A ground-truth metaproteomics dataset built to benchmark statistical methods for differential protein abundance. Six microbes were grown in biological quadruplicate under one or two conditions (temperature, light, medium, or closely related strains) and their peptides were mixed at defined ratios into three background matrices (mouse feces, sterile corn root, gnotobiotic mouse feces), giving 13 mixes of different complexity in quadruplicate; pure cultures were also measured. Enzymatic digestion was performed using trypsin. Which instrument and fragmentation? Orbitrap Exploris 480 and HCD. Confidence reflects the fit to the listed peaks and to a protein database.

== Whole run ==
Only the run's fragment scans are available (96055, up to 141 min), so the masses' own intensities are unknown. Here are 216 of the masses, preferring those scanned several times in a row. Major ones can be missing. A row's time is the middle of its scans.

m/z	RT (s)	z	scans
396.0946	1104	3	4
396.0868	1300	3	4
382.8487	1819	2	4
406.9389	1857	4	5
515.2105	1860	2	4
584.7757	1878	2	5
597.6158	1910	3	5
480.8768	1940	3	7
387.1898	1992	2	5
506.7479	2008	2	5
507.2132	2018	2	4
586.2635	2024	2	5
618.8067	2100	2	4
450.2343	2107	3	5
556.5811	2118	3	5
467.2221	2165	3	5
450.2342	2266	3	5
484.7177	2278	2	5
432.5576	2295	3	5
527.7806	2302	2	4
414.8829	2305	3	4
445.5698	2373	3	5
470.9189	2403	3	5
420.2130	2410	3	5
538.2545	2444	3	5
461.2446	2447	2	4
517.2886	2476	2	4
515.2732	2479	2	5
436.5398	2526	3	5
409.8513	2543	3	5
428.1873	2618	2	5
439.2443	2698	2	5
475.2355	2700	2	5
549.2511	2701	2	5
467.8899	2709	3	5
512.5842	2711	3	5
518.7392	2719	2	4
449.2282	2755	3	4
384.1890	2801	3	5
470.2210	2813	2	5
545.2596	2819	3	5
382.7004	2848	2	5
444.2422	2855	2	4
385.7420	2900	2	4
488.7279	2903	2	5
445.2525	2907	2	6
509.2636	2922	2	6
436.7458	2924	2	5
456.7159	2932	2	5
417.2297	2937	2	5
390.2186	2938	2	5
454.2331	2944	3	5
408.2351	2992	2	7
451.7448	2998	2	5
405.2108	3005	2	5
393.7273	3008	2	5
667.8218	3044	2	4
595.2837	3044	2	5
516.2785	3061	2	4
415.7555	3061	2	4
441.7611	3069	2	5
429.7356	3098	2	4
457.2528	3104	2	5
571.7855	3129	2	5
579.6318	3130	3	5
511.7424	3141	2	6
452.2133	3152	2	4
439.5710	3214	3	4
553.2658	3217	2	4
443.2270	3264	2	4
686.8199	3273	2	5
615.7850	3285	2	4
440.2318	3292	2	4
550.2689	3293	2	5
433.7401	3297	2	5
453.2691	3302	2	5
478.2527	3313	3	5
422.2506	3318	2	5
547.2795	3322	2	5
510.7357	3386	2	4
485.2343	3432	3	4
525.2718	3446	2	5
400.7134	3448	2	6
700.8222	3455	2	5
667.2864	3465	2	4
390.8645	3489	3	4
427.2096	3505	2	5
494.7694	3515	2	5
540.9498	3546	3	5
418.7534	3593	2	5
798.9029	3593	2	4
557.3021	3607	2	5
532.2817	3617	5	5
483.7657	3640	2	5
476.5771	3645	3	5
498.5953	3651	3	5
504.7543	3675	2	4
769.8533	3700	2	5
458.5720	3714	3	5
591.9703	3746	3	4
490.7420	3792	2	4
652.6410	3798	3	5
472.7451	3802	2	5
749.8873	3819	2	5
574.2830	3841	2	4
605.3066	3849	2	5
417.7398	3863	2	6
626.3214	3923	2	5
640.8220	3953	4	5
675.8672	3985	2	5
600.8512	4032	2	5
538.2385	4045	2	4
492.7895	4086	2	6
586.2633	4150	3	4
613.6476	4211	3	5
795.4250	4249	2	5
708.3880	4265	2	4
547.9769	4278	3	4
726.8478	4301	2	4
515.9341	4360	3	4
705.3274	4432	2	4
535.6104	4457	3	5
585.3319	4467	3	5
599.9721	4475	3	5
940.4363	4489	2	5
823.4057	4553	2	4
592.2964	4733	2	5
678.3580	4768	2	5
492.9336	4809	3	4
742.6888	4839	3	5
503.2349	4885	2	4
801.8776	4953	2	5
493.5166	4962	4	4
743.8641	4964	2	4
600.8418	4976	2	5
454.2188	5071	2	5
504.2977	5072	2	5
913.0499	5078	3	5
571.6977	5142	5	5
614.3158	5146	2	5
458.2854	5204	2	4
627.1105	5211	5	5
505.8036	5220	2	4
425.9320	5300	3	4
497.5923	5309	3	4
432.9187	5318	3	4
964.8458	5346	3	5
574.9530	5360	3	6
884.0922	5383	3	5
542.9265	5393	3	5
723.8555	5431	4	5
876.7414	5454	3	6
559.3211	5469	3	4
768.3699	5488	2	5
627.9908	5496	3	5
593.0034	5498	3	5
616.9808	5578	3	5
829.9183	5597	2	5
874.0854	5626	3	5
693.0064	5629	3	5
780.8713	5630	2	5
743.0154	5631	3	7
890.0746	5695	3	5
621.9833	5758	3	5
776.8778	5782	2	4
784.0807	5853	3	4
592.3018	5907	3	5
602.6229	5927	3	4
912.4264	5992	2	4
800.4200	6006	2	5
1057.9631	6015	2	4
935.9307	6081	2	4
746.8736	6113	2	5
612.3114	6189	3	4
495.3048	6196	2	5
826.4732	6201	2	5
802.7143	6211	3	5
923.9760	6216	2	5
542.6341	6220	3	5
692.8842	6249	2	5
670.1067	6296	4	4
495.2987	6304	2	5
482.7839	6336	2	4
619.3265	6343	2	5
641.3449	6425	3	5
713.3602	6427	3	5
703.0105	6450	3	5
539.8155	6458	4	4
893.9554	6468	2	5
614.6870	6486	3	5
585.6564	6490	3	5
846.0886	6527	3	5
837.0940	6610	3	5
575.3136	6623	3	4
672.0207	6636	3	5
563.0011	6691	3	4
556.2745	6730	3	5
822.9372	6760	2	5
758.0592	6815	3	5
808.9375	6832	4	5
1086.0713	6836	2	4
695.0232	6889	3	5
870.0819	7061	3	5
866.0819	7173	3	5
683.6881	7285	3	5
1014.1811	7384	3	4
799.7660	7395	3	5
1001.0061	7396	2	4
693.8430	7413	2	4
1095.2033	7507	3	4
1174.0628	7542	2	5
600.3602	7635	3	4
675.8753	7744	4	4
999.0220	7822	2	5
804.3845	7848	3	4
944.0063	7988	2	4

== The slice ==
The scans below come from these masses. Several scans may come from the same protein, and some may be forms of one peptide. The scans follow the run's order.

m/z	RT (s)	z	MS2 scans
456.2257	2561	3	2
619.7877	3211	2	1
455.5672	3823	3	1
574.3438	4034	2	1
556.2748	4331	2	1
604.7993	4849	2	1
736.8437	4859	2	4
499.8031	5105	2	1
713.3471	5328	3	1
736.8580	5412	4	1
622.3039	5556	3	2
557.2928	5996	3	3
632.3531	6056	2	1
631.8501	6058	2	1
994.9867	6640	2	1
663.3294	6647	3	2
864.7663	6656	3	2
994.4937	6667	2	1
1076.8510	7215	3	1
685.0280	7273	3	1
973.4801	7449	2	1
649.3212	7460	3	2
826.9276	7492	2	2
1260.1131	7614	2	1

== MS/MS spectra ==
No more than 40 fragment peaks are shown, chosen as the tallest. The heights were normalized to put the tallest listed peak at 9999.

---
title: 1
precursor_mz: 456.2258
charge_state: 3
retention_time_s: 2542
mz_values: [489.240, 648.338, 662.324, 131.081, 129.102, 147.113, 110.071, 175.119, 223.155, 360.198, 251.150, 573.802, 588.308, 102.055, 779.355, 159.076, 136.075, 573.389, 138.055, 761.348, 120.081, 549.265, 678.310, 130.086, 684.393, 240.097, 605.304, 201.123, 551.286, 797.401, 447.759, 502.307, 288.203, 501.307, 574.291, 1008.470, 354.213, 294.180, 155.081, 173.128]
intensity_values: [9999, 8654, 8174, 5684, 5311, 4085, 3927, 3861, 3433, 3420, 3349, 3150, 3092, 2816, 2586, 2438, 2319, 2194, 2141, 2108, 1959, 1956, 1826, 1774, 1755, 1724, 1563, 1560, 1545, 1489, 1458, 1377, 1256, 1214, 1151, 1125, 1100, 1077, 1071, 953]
Peak identities: immonium E = 102.055; immonium F = 120.081; y1 = 175.119; y3 = 360.198; y4 = 489.240; b5 = 549.265; y5 = 588.308; b6 = 678.310; b7-H2O = 761.348; b7 = 779.355
Sequence: KASFDETVEANR, 0.99

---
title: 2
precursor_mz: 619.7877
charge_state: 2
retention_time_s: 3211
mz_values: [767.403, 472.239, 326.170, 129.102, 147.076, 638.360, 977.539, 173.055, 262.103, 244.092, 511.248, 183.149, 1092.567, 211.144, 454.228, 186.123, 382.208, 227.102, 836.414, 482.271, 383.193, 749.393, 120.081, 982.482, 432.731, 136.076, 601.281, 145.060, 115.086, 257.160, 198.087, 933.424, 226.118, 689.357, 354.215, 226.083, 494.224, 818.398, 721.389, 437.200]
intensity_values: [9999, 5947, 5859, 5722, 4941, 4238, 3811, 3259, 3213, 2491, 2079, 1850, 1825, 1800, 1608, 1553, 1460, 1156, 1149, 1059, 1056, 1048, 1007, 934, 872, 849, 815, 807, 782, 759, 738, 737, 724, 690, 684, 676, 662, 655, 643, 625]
Peak identities: immonium F = 120.081; y6 = 689.357; y7 = 818.398; y8 = 933.424
Sequence: ASFDETVEANR, 0.90
Probably co-isolated: AGKPQGVEPLDGA (2+), giving y2 = 147.076; b3 = 257.160; y3 = 262.103; b4 = 354.215; y5 = 472.239; b5 = 482.271; y6 = 601.281; b7 = 638.360; b8 = 767.403; b10 = 977.539; y10 = 982.482; b11 = 1092.567

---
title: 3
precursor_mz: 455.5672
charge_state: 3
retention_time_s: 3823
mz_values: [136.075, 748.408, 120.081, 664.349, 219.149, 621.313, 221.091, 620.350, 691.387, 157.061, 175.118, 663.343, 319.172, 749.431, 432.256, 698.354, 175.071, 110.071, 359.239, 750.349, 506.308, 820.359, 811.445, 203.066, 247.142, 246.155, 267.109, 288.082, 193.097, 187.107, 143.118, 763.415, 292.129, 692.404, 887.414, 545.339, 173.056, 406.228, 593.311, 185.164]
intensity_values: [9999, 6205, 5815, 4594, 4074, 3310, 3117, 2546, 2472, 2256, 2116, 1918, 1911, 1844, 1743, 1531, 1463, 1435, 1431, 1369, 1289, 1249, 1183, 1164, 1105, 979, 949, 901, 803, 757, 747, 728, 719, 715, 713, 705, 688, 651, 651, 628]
Peak identities: immonium F = 120.081; y1 = 175.118; y3 = 319.172; y4 = 432.256; y5 = 545.339; b8 = 820.359
Sequence: RGTFDDGALLGSR, 0.80 / another sequence or form, 0.20
Probably co-isolated: YGANFLAR (2+), giving b2 = 221.091; y2 = 246.155; b3 = 292.129; y3 = 359.239; y4 = 506.308; y5 = 620.350; y6 = 691.387; y7 = 748.408

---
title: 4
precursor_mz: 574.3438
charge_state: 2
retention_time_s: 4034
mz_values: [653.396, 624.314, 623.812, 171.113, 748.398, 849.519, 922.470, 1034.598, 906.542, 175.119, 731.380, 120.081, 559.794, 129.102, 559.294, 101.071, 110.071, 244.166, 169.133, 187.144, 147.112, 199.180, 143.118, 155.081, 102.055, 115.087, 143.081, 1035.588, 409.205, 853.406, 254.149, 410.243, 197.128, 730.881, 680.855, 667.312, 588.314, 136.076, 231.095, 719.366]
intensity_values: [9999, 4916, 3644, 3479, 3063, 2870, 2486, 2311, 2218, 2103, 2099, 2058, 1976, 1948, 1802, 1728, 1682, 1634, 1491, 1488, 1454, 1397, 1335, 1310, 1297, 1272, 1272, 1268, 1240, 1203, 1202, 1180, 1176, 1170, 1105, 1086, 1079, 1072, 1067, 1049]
Peak identities: immonium Q = 101.071; y1-H2O = 129.102; a2 = 143.118; y1 = 147.112; b2 = 171.113; y2 = 244.166; int GPV = 254.149; y6 = 653.396; y8 = 849.519; y9 = 906.542; y11 = 1034.598
Sequence: IGAGPVPIAQPK, 0.99

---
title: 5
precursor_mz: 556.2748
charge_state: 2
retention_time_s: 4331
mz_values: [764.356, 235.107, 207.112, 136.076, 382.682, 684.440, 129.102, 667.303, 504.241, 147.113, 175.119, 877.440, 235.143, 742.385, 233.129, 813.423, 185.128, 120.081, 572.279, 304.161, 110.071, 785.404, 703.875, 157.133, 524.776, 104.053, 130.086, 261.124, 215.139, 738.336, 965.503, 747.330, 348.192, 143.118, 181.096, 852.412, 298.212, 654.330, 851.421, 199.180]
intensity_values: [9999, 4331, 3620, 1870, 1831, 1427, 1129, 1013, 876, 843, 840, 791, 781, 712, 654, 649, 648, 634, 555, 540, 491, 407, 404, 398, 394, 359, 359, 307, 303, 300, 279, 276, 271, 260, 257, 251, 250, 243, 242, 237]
Peak identities: immonium F = 120.081; immonium Y = 136.076; y1 = 175.119; a2 = 207.112; int PY-CO = 233.129; b2 = 235.107; int PY = 261.124; y2 = 304.161; b3 = 348.192; y6^2 = 382.682; y4 = 504.241; y5 = 667.303; y6-NH3 = 747.330; y6 = 764.356; y7 = 877.440
Sequence: SFIPYAEER, 0.99
Probably co-isolated: LALAGIGPNER (2+), giving b2 = 185.128; b3 = 298.212; y5 = 572.279; y7 = 742.385; y8 = 813.423

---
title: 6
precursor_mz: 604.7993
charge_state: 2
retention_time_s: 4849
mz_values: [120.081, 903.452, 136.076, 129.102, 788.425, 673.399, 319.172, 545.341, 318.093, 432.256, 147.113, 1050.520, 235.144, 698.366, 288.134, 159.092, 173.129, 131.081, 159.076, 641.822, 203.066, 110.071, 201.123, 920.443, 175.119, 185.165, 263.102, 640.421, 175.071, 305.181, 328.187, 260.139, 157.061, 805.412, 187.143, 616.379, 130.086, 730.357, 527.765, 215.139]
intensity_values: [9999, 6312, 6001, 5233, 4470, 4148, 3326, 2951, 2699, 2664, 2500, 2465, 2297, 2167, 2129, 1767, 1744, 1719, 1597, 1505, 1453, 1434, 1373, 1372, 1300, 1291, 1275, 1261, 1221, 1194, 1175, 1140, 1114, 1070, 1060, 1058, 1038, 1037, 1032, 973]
Peak identities: immonium F = 120.081; a2 = 131.081; b2 = 159.076; y1 = 175.119; int FD = 263.102; b3-H2O = 288.134; y3 = 319.172; y4 = 432.256; y5 = 545.341; y6 = 616.379; y7 = 673.399; y8 = 788.425; y9 = 903.452; y10 = 1050.520
Sequence: GTFDDGALLGSR, 0.99

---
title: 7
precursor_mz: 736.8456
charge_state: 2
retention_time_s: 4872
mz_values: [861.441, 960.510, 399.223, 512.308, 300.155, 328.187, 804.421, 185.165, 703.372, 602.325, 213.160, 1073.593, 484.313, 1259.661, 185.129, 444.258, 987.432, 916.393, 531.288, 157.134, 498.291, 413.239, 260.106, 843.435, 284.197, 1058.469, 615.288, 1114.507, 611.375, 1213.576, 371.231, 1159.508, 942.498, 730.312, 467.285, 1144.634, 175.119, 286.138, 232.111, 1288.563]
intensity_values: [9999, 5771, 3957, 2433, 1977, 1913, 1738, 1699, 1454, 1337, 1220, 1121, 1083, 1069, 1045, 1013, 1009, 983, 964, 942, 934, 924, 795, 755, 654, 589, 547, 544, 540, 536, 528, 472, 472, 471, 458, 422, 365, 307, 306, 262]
Peak identities: a2 = 157.134; y1 = 175.119; b2 = 185.129; y5 = 615.288; y6 = 730.312; y7 = 916.393; y8 = 987.432; y9 = 1058.469; y10 = 1159.508; y11 = 1288.563
Sequence: ALETAAWDGGYYR, 0.90
Probably co-isolated: VLDALVGTTASPATR (2+), giving b2 = 213.160; b3 = 328.187; b4 = 399.223; y4 = 444.258; b5 = 512.308; y5 = 531.288; y6 = 602.325; b6 = 611.375; y7 = 703.372; y8 = 804.421; y9 = 861.441; y10 = 960.510; y11 = 1073.593; y12 = 1144.634; y13 = 1259.661

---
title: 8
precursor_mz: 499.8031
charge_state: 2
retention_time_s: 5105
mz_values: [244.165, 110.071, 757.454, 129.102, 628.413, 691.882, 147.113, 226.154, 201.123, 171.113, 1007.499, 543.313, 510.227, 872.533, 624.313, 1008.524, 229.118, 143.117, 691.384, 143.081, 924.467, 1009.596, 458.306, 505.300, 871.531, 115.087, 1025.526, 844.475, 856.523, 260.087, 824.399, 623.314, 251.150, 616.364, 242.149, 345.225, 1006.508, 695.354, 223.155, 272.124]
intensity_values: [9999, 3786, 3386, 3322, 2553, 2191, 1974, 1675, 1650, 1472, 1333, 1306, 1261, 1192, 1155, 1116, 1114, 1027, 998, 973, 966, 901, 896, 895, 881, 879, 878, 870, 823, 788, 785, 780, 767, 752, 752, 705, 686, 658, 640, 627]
Peak identities: a2 = 115.087; b2 = 143.081; b3 = 242.149; y3 = 345.225; y4 = 458.306; y6 = 628.413; y7 = 757.454; y8 = 856.523
Sequence: AAVEGILGIR, 0.99

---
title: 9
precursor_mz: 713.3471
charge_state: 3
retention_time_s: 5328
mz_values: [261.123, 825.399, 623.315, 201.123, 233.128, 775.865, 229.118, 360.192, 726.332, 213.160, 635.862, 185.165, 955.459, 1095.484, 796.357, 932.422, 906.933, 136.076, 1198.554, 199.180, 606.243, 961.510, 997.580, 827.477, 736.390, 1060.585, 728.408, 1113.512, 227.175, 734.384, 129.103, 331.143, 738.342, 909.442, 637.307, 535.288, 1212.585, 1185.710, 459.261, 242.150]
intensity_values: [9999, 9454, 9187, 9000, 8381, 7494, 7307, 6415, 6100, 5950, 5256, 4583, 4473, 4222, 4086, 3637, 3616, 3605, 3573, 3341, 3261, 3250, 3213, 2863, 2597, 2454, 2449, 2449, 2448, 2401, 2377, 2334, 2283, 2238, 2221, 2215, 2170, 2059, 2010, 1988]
Peak identities: immonium Y = 136.076; a2 = 201.123; b2 = 229.118; int PY-CO = 233.128; int VAA = 242.150; int PY = 261.123; int PYV = 360.192; int PYVV = 459.261; y5 = 623.315; y17^3 = 637.307; y13^2 = 726.332; y6 = 738.342; y14^2 = 775.865; y15^2 = 825.399; y16^2 = 906.933; y8 = 932.422; y17^2 = 955.459; y9 = 1095.484
Sequence: VEPYVVAADVYGHDPYTSR, 0.99
Probably co-isolated: GVPLVNIAQPYQK (2+), giving y4 = 535.288; y6 = 734.384; y8 = 961.510; y9 = 1060.585

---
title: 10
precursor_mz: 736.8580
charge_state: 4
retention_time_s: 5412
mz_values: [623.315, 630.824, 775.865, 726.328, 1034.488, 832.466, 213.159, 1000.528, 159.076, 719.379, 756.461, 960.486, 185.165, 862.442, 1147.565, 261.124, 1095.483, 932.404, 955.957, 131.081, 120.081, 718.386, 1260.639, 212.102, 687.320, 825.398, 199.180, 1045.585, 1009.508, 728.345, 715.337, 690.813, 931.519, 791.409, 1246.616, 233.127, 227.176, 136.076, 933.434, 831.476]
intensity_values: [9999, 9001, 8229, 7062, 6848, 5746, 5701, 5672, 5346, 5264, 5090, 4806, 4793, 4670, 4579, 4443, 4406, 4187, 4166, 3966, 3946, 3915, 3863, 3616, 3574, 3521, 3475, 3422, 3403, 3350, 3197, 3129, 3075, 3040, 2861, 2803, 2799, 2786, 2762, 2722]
Peak identities: a2 = 131.081; immonium Y = 136.076; b2 = 159.076; b3-H2O = 212.102; y5 = 623.315; y12^2 = 690.813; y13^2 = 726.328; y14^2 = 775.865; y15^2 = 825.398; b9 = 1034.488; y9 = 1095.483; y20^2 = 1147.565
Sequence: ASAEQYRVEPYVVAADVYGHDPYTSR via the M+1 peak, 0.90

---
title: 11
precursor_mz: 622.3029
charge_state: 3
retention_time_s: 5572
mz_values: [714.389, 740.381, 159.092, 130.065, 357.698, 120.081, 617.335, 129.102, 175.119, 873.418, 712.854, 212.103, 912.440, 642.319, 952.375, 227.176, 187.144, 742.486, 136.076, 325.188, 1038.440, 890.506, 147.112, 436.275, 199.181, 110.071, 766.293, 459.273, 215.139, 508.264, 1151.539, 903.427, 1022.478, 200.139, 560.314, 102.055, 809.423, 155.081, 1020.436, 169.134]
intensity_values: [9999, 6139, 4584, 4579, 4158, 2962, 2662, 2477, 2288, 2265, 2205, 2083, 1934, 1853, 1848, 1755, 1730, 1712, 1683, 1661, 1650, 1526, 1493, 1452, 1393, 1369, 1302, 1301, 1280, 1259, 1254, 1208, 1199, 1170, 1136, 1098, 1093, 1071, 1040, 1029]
Peak identities: a1 = 102.055; immonium H = 110.071; immonium W = 159.092; y1 = 175.119; y8^2 = 357.698; y6 = 560.314; y7 = 617.335; y8 = 714.389; b8-H2O = 1020.436; b8 = 1038.440
Sequence: EGDVQHWWLPGTGAGVR, 0.90

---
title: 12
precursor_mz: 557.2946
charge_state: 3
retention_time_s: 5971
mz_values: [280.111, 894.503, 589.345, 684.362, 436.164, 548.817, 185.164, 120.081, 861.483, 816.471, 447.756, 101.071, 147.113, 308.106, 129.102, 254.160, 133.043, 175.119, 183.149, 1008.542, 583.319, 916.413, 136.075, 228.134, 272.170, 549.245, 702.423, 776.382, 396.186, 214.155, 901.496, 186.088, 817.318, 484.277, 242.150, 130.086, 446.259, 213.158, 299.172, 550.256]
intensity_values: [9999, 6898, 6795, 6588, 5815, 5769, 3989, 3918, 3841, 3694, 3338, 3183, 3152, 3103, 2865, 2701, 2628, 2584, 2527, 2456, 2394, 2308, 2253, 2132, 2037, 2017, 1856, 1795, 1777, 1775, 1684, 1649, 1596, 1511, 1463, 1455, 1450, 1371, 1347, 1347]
Peak identities: immonium Q = 101.071; immonium F = 120.081; y1-H2O = 129.102; y1-NH3 = 130.086; a1 = 133.043; y1 = 147.113; int QI-CO = 214.155; int LN = 228.134; int QI = 242.150; a2 = 280.111; b2 = 308.106; b3 = 436.164; y4 = 446.259; y8^2 = 447.756; b4 = 549.245; y5 = 583.319; y6 = 684.362; b6 = 776.382; y8 = 894.503; y9 = 1008.542
Sequence: C[Carbamidomethyl]FQILNPITHALDK, 0.99

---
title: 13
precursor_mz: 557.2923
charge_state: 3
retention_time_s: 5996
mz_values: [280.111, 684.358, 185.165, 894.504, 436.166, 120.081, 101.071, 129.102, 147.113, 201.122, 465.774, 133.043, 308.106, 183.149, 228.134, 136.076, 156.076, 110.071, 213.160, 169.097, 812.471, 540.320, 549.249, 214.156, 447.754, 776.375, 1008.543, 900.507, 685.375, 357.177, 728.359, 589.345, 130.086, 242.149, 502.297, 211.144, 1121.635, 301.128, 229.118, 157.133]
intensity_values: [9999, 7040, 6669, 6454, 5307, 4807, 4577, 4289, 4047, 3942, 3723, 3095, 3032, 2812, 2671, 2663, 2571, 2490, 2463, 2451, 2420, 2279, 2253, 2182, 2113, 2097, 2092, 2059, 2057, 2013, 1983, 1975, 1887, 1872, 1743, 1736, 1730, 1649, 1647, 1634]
Same precursor as scan 12 and at about the same time. The peaks in common include scan 12's b3, b4, b6, y1, y6, y8, y8^2 and y9.
Peak identities: immonium Q = 101.071; immonium H = 110.071; immonium F = 120.081; y1-H2O = 129.102; y1-NH3 = 130.086; a1 = 133.043; y1 = 147.113; int PI-CO = 183.149; int LD-CO = 201.122; int PI = 211.144; int QI-CO = 214.156; int LN = 228.134; int LD = 229.118; int QI = 242.149; a2 = 280.111; b2 = 308.106; b3 = 436.166; y8^2 = 447.754; b4 = 549.249; y6 = 684.358; b6 = 776.375; y8 = 894.504; y9 = 1008.543; y10 = 1121.635
Sequence: C[Carbamidomethyl]FQILNPITHALDK, 0.90

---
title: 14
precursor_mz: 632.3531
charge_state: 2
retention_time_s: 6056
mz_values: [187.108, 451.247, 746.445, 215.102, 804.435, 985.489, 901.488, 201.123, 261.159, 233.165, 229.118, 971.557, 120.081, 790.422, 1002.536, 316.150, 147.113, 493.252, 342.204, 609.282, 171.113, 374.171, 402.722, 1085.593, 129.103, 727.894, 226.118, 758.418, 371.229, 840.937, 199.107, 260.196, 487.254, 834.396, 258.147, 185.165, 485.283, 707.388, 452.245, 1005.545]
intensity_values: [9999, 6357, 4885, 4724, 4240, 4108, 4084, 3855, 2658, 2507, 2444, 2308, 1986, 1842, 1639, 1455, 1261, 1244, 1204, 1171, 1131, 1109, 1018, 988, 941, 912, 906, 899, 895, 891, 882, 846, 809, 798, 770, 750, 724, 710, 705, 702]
Peak identities: immonium F = 120.081; a2 = 233.165; b2 = 261.159; y7^2 = 402.722; y8^2 = 451.247; y6 = 707.388; y7 = 804.435; y8 = 901.488; y9 = 1002.536
Sequence: LFTPPFINSAR via the M+1 peak, 0.75 / another sequence or form, 0.25

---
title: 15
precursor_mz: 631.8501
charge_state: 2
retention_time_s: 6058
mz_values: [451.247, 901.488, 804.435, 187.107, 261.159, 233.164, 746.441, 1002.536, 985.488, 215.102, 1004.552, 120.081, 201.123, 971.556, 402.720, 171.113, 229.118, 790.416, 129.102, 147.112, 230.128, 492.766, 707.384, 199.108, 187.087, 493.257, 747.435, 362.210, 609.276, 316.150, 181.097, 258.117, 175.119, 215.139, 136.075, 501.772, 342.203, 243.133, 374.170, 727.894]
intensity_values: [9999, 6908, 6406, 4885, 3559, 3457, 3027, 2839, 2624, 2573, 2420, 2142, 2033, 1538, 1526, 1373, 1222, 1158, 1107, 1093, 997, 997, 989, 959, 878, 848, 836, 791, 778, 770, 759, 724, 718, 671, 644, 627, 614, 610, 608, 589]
Peak identities: immonium F = 120.081; int TP-CO = 171.113; y1 = 175.119; int TP-H2O = 181.097; int TP = 199.108; a2 = 233.164; b2 = 261.159; b3 = 362.210; y7^2 = 402.720; y8^2 = 451.247; y9-H2O^2 = 492.766; y9-NH3^2 = 493.257; y9^2 = 501.772; y6 = 707.384; y7 = 804.435; y8 = 901.488; y9 = 1002.536
Sequence: LFTPPFINSAR, 0.99

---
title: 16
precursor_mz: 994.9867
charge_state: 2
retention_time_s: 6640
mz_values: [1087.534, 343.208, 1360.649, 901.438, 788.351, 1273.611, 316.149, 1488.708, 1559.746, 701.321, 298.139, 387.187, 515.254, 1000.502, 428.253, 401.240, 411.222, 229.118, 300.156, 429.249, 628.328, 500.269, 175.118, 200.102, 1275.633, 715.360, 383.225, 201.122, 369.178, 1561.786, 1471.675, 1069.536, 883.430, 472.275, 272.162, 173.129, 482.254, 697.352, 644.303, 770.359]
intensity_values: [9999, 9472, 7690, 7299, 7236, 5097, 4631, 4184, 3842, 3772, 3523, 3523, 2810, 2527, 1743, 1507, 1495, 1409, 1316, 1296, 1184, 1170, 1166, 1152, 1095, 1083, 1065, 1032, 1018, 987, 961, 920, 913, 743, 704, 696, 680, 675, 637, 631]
Peak identities: y1 = 175.118; int AQ = 200.102; a2 = 201.122; b2 = 229.118; int SIA = 272.162; b3-H2O = 298.139; b3 = 316.149; y3 = 343.208; int DSIA = 387.187; b4-H2O = 411.222; a5 = 472.275; b5-H2O = 482.254; b5 = 500.269; y5 = 515.254; b6 = 628.328; y6 = 644.303; b7-H2O = 697.352; y7 = 701.321; b7 = 715.360; y8 = 788.351; b8-H2O = 883.430; b8 = 901.438; y10 = 1000.502; b10-H2O = 1069.536; b10 = 1087.534; y12 = 1273.611; y13 = 1360.649; y14-NH3 = 1471.675; y14 = 1488.708; y15 = 1559.746
Sequence: IDSIAQSWSVLSGEGDPAR via the M+1 peak, 0.99

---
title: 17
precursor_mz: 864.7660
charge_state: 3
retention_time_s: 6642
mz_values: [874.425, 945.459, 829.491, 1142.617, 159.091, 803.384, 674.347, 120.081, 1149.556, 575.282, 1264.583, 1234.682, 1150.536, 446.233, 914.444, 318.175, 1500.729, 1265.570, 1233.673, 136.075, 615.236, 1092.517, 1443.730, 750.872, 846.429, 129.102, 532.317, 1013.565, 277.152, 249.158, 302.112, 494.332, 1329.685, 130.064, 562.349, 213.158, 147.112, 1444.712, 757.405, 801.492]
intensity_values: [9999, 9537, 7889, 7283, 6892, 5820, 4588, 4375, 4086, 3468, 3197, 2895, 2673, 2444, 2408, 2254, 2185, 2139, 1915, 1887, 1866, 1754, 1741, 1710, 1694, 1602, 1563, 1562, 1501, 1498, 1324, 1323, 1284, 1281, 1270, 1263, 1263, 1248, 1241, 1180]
Peak identities: immonium F = 120.081; y1-H2O = 129.102; immonium Y = 136.075; y1 = 147.112; immonium W = 159.091; a2 = 249.158; b2 = 277.152; int WD = 302.112; y4 = 318.175; y5 = 446.233; b4 = 532.317; y6 = 575.282; int PSEWD = 615.236; y7 = 674.347; b13^2 = 750.872; a7 = 801.492; y8 = 803.384; b7 = 829.491; y9 = 874.425; y10 = 945.459; b9 = 1013.565; y11 = 1092.517; b10 = 1142.617; y12 = 1149.556; y13 = 1264.583; b12 = 1443.730; b13 = 1500.729
Sequence: LYVRPSLPSEWDGFAAEVEQGGGK, 0.50 / IYVRPSLPSEWDGFAAEVEQGGGK, 0.50
These differ only by I and L, which have the same mass.

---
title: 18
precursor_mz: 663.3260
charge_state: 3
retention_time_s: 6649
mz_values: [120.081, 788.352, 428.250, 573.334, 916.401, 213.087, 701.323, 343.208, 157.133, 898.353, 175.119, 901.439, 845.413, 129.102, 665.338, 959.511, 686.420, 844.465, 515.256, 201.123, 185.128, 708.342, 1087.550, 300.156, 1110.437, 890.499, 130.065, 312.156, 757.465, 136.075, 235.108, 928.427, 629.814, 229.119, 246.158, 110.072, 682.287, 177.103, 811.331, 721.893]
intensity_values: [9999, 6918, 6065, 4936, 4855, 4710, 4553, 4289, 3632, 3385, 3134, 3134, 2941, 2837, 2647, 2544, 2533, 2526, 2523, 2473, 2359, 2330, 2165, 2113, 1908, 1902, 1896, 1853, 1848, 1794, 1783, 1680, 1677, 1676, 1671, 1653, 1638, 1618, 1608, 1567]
Peak identities: y1 = 175.119; a2 = 201.123; b2 = 229.119; y2 = 246.158; y3 = 343.208; y5 = 515.256; y7 = 701.323; y8 = 788.352; b8 = 901.439; b10 = 1087.550
Sequence: IDSIAQSWSVLSGEGDPAR, 0.99

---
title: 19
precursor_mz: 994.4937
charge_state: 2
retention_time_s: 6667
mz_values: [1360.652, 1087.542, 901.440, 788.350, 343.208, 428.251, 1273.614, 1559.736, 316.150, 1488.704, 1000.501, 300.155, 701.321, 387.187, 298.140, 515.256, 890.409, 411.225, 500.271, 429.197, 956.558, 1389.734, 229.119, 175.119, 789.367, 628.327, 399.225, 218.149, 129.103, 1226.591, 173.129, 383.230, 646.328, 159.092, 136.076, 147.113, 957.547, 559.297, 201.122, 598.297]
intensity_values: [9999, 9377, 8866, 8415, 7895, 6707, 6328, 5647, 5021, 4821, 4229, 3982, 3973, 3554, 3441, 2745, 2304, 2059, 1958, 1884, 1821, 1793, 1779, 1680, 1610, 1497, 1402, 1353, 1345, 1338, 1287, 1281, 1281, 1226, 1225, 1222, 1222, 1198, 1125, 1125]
The same neutral mass as scan 18, in a different charge state and at about the same time. The peaks in common include scan 18's b2, b8, b10, y1, y3, y5, y7 and y8.
Peak identities: immonium W = 159.092; y1 = 175.119; a2 = 201.122; b2 = 229.119; b3-H2O = 298.140; b3 = 316.150; y3 = 343.208; int DSIA = 387.187; b4-H2O = 411.225; b5 = 500.271; y5 = 515.256; b6 = 628.327; y7 = 701.321; y8 = 788.350; b8 = 901.440; y10 = 1000.501; b10 = 1087.542; y12 = 1273.614; y13 = 1360.652; y14 = 1488.704; y15 = 1559.736
Sequence: IDSIAQSWSVLSGEGDPAR, 0.99

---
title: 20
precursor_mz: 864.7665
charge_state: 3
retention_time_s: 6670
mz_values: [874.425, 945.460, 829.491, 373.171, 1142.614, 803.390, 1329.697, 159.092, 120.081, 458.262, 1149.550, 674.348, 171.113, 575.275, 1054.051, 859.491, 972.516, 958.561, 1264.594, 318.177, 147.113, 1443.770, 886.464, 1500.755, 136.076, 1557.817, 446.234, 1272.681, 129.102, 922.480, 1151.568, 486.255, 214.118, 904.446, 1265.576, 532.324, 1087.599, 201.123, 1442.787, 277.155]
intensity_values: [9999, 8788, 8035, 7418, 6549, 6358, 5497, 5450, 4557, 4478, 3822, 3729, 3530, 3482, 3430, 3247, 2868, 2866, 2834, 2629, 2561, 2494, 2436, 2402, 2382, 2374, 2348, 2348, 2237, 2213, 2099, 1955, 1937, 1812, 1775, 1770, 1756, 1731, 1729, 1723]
Peak identities: immonium F = 120.081; y1-H2O = 129.102; immonium Y = 136.076; y1 = 147.113; immonium W = 159.092; int SL = 201.123; b2 = 277.155; y4 = 318.177; y5 = 446.234; b4 = 532.324; y6 = 575.275; y7 = 674.348; y8 = 803.390; b7 = 829.491; y9 = 874.425; y10 = 945.460; b10 = 1142.614; y12 = 1149.550; y13 = 1264.594; b13 = 1500.755
Sequence: LYVRPSLPSEWDGFAAEVEQGGGK, 0.50 / IYVRPSLPSEWDGFAAEVEQGGGK, 0.50
These differ only by I and L, which have the same mass.

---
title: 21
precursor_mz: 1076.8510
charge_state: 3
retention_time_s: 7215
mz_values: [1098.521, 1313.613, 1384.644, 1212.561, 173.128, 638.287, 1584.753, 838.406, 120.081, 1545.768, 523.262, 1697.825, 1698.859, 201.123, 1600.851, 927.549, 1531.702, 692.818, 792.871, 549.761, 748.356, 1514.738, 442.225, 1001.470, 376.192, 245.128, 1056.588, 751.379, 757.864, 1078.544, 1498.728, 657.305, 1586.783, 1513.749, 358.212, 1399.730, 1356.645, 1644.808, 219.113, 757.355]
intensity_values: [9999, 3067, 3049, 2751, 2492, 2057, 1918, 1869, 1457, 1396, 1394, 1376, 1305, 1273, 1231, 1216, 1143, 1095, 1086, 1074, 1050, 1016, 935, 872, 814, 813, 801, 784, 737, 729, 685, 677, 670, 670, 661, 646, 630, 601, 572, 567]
Peak identities: immonium F = 120.081; a2 = 173.128; b2 = 201.123; int FA = 219.113; int PF = 245.128; int PFI = 358.212; y3 = 376.192; y4 = 523.262; y9^2 = 549.761; y5 = 638.287; y11^2 = 657.305; y12^2 = 692.818; b14-H2O^2 = 748.356; y6 = 751.379; b14^2 = 757.355; y13-NH3^2 = 757.864; b15^2 = 792.871; y7 = 838.406; y8 = 1001.470; y9 = 1098.521; y10 = 1212.561; y11 = 1313.613; y12 = 1384.644; y27^2 = 1514.738; y13 = 1531.702; b15 = 1584.753; y14 = 1644.808; b16 = 1697.825
Sequence: TVPFILSSHDEETGALFATNPYSIDFSNR, 0.99

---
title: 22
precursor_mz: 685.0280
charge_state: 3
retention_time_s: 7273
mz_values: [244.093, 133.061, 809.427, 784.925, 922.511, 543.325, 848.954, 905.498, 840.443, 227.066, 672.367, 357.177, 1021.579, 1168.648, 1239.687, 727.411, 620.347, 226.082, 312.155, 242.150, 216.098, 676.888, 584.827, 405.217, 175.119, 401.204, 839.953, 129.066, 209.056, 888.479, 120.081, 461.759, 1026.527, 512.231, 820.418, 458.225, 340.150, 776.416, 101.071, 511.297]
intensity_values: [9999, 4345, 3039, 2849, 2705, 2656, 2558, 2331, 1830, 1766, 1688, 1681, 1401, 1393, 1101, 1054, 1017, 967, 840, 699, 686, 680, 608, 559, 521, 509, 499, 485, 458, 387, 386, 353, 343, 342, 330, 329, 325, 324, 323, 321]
Peak identities: immonium Q = 101.071; immonium F = 120.081; y1 = 175.119; a2 = 216.098; b2-H2O = 226.082; b2-NH3 = 227.066; int QL = 242.150; b2 = 244.093; b3-NH3 = 340.150; b3 = 357.177; int DTLA = 401.204; y7^2 = 405.217; int LQDT = 458.225; y8^2 = 461.759; y9^2 = 511.297; y5 = 543.325; y10^2 = 584.827; y11^2 = 620.347; y6 = 672.367; y12^2 = 676.888; y13^2 = 727.411; y14-NH3^2 = 776.416; y14^2 = 784.925; y7 = 809.427; y15-H2O^2 = 839.953; y15-NH3^2 = 840.443; y15^2 = 848.954; y16^2 = 905.498; y8 = 922.511; y9 = 1021.579; y10 = 1168.648; y11 = 1239.687
Sequence: DQLQDTLAFVLHEPSLAR, 0.99

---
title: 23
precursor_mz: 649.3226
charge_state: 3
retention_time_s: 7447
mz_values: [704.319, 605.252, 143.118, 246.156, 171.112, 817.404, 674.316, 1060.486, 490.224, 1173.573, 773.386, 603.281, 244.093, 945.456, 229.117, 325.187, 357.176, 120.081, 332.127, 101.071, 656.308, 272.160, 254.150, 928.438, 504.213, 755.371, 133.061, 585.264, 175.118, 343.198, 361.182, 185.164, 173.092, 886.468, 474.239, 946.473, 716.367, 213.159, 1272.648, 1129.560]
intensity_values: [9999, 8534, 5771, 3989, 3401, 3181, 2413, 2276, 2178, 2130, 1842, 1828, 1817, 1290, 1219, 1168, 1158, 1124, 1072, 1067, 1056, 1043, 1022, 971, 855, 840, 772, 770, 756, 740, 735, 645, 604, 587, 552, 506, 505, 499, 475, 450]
Peak identities: immonium Q = 101.071; a2 = 143.118; b2 = 171.112; int TA = 173.092; y1 = 175.118; int VL-CO = 185.164; int VL = 213.159; int LD = 229.117; int DQ = 244.093; y2 = 246.156; b3-H2O = 254.150; b3 = 272.160; b4-H2O = 325.187; int AME = 332.127; b4 = 343.198; int LDQ = 357.176; y3 = 361.182; b5 = 474.239; y4 = 490.224; b6-H2O = 585.264; b6 = 603.281; y5 = 605.252; b7-H2O = 656.308; b7 = 674.316; y6 = 704.319; b8-H2O = 755.371; b8 = 773.386; y7 = 817.404; b9 = 886.468; y8-NH3 = 928.438; y8 = 945.456; y9 = 1060.486; b11 = 1129.560; y10 = 1173.573; y11 = 1272.648
Sequence: AVTAMEAVLDQLVDEDAR, 0.99

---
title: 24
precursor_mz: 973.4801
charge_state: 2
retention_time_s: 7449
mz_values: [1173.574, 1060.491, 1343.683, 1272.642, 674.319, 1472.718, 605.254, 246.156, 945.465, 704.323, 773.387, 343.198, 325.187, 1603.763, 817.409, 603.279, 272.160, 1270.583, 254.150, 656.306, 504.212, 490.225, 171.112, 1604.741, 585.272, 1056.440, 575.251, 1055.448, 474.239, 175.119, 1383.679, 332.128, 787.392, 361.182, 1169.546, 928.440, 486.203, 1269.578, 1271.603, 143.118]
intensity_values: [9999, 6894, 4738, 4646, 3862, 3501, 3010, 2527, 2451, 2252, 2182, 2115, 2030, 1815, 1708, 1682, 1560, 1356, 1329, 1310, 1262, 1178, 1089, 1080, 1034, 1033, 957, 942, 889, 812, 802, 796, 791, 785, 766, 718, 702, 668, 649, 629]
The same neutral mass as scan 23, at another charge and at about the same time. Recurring here: scan 23's y4, y5, y6, y7, y8, y9, y10 and y11.
Peak identities: a2 = 143.118; b2 = 171.112; y1 = 175.119; y2 = 246.156; b3-H2O = 254.150; b3 = 272.160; b4-H2O = 325.187; int AME = 332.128; b4 = 343.198; y3 = 361.182; b5 = 474.239; y4 = 490.225; b6-H2O = 585.272; b6 = 603.279; y5 = 605.254; b7-H2O = 656.306; b7 = 674.319; y6 = 704.323; b8 = 773.387; y7 = 817.409; y8-NH3 = 928.440; y8 = 945.465; y9 = 1060.491; y10 = 1173.574; y11 = 1272.642; y12 = 1343.683; y13 = 1472.718; y14 = 1603.763
Sequence: AVTAMEAVLDQLVDEDAR, 0.99

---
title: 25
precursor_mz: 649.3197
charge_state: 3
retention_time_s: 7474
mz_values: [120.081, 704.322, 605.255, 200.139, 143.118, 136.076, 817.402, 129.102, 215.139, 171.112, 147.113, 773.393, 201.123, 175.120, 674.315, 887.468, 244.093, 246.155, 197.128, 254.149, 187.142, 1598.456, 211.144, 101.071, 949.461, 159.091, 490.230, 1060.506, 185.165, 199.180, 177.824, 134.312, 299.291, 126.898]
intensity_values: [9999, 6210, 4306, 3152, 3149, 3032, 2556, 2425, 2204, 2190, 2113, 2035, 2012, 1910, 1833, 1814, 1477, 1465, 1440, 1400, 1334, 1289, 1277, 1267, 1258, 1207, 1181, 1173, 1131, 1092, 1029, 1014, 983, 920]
The same neutral mass as scan 24, in a different charge state and at about the same time. The peaks in common include that scan's b8, y1, y2, y4, y5, y6, y7 and y9.
Peak identities: immonium Q = 101.071; a2 = 143.118; b2 = 171.112; y1 = 175.120; int VT = 201.123; int DQ = 244.093; y2 = 246.155; b3-H2O = 254.149; y4 = 490.230; y5 = 605.255; b7 = 674.315; y6 = 704.322; b8 = 773.393; y7 = 817.402; y9 = 1060.506
Sequence: AVTAMEAVLDQLVDEDAR, 0.99

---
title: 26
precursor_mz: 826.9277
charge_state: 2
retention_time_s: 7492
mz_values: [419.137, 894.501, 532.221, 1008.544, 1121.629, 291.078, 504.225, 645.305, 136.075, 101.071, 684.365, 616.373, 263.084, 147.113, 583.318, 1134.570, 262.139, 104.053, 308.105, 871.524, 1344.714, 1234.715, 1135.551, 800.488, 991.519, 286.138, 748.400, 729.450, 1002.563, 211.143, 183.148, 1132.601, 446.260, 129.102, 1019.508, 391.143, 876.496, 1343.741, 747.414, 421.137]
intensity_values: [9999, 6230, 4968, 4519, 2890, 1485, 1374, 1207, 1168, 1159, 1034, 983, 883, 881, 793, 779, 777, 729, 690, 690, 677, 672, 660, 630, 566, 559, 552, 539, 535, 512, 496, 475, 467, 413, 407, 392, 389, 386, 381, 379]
Compared with scan 13, this peptide measures about 17.01 Da lighter. The peaks in common include that scan's y1, y6, y8, y9 and y10.
Peak identities: immonium Q = 101.071; y1-H2O = 129.102; y1 = 147.113; int PI-CO = 183.148; int PI = 211.143; y2 = 262.139; a2 = 263.084; b2 = 291.078; a3 = 391.143; b3 = 419.137; y4 = 446.260; a4 = 504.225; b4 = 532.221; y5 = 583.318; b5 = 645.305; y6 = 684.365; y8-H2O = 876.496; y8 = 894.501; y9-NH3 = 991.519; y9 = 1008.544; y10 = 1121.629; y11 = 1234.715
Sequence: C[Pyro-carbamidomethyl]FQILNPITHALDK, 0.75 / another sequence or form, 0.25

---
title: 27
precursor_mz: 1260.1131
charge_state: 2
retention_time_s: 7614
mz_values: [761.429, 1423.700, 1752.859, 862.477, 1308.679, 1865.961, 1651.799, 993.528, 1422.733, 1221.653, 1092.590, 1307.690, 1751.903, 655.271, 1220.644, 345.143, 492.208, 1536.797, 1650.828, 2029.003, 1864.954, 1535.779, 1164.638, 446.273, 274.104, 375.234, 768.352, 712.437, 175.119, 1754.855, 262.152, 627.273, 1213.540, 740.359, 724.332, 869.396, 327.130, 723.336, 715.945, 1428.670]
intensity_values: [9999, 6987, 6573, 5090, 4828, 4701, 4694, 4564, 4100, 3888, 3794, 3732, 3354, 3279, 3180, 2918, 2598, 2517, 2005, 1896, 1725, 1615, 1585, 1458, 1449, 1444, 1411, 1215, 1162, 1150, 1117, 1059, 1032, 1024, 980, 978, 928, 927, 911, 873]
Peak identities: y1 = 175.119; y2 = 262.152; b3 = 274.104; b4-H2O = 327.130; b4 = 345.143; y3 = 375.234; y4 = 446.273; b5 = 492.208; a6 = 627.273; b6 = 655.271; a7 = 740.359; y7 = 761.429; b7 = 768.352; y8 = 862.477; b8 = 869.396; y9 = 993.528; y10 = 1092.590; y12 = 1220.644; y12 isotope = 1221.653; y13 = 1307.690; y15 = 1535.779; y16 = 1650.828; y18 = 1864.954
Sequence: SGEAFYLTDLDSGAVMTPFAALSR, 0.99

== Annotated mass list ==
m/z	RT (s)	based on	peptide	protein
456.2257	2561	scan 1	KASFDETVEANR	ndvB
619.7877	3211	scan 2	ASFDETVEANR	ndvB
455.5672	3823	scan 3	RGTFDDGALLGSR (uncertain)	ndvB, if the peptide is right
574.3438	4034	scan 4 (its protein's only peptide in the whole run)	IGAGPVPIAQPK	AAA ATPase protein (Q1M892) (rests on one peptide)
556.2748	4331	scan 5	SFIPYAEER	ndvB
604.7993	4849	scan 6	GTFDDGALLGSR	ndvB
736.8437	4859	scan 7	ALETAAWDGGYYR	ndvB
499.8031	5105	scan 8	AAVEGILGIR	ndvB
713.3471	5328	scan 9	VEPYVVAADVYGHDPYTSR	ndvB
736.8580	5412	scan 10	ASAEQYRVEPYVVAADVYGHDPYTSR via the M+1 peak	ndvB
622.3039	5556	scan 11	EGDVQHWWLPGTGAGVR	ndvB
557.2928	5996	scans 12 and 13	C[Carbamidomethyl]FQILNPITHALDK	ndvB
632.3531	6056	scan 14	LFTPPFINSAR via the M+1 peak (uncertain)	ndvB, if the peptide is right
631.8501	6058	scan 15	LFTPPFINSAR	ndvB
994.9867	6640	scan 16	IDSIAQSWSVLSGEGDPAR via the M+1 peak	ndvB
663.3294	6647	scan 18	IDSIAQSWSVLSGEGDPAR	ndvB
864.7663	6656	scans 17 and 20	LYVRPSLPSEWDGFAAEVEQGGGK (I or L uncertain)	ndvB
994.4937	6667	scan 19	IDSIAQSWSVLSGEGDPAR	ndvB
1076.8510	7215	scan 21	TVPFILSSHDEETGALFATNPYSIDFSNR	ndvB
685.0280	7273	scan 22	DQLQDTLAFVLHEPSLAR	ndvB
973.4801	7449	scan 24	AVTAMEAVLDQLVDEDAR	ndvB
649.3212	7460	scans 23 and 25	AVTAMEAVLDQLVDEDAR	ndvB
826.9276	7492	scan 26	C[Pyro-carbamidomethyl]FQILNPITHALDK (uncertain)	ndvB, if the peptide is right
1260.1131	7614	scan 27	SGEAFYLTDLDSGAVMTPFAALSR	ndvB

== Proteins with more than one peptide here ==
- Scans 1, 2, 5, 6, 7, 8, 9, 10, 11, 12, 13, 15, 16, 17, 18, 19, 20, 21, 22, 23, 24, 25 and 27: 17 peptides of Transmembrane beta (1-->2) glucan biosynthesis protein (ndvB, Q1MAB2, Rhizobium johnstonii). These scans cover residues 2125-2148, 2220-2248, 2337-2348, 2401-2418, 2431-2447, 2562-2570, 2589-2601, 2603-2614, 2621-2657, 2661-2671, 2713-2752, 2768-2777 and 2783-2806 of its 2839 residues. Scans 3, 14 and 26 may belong here too.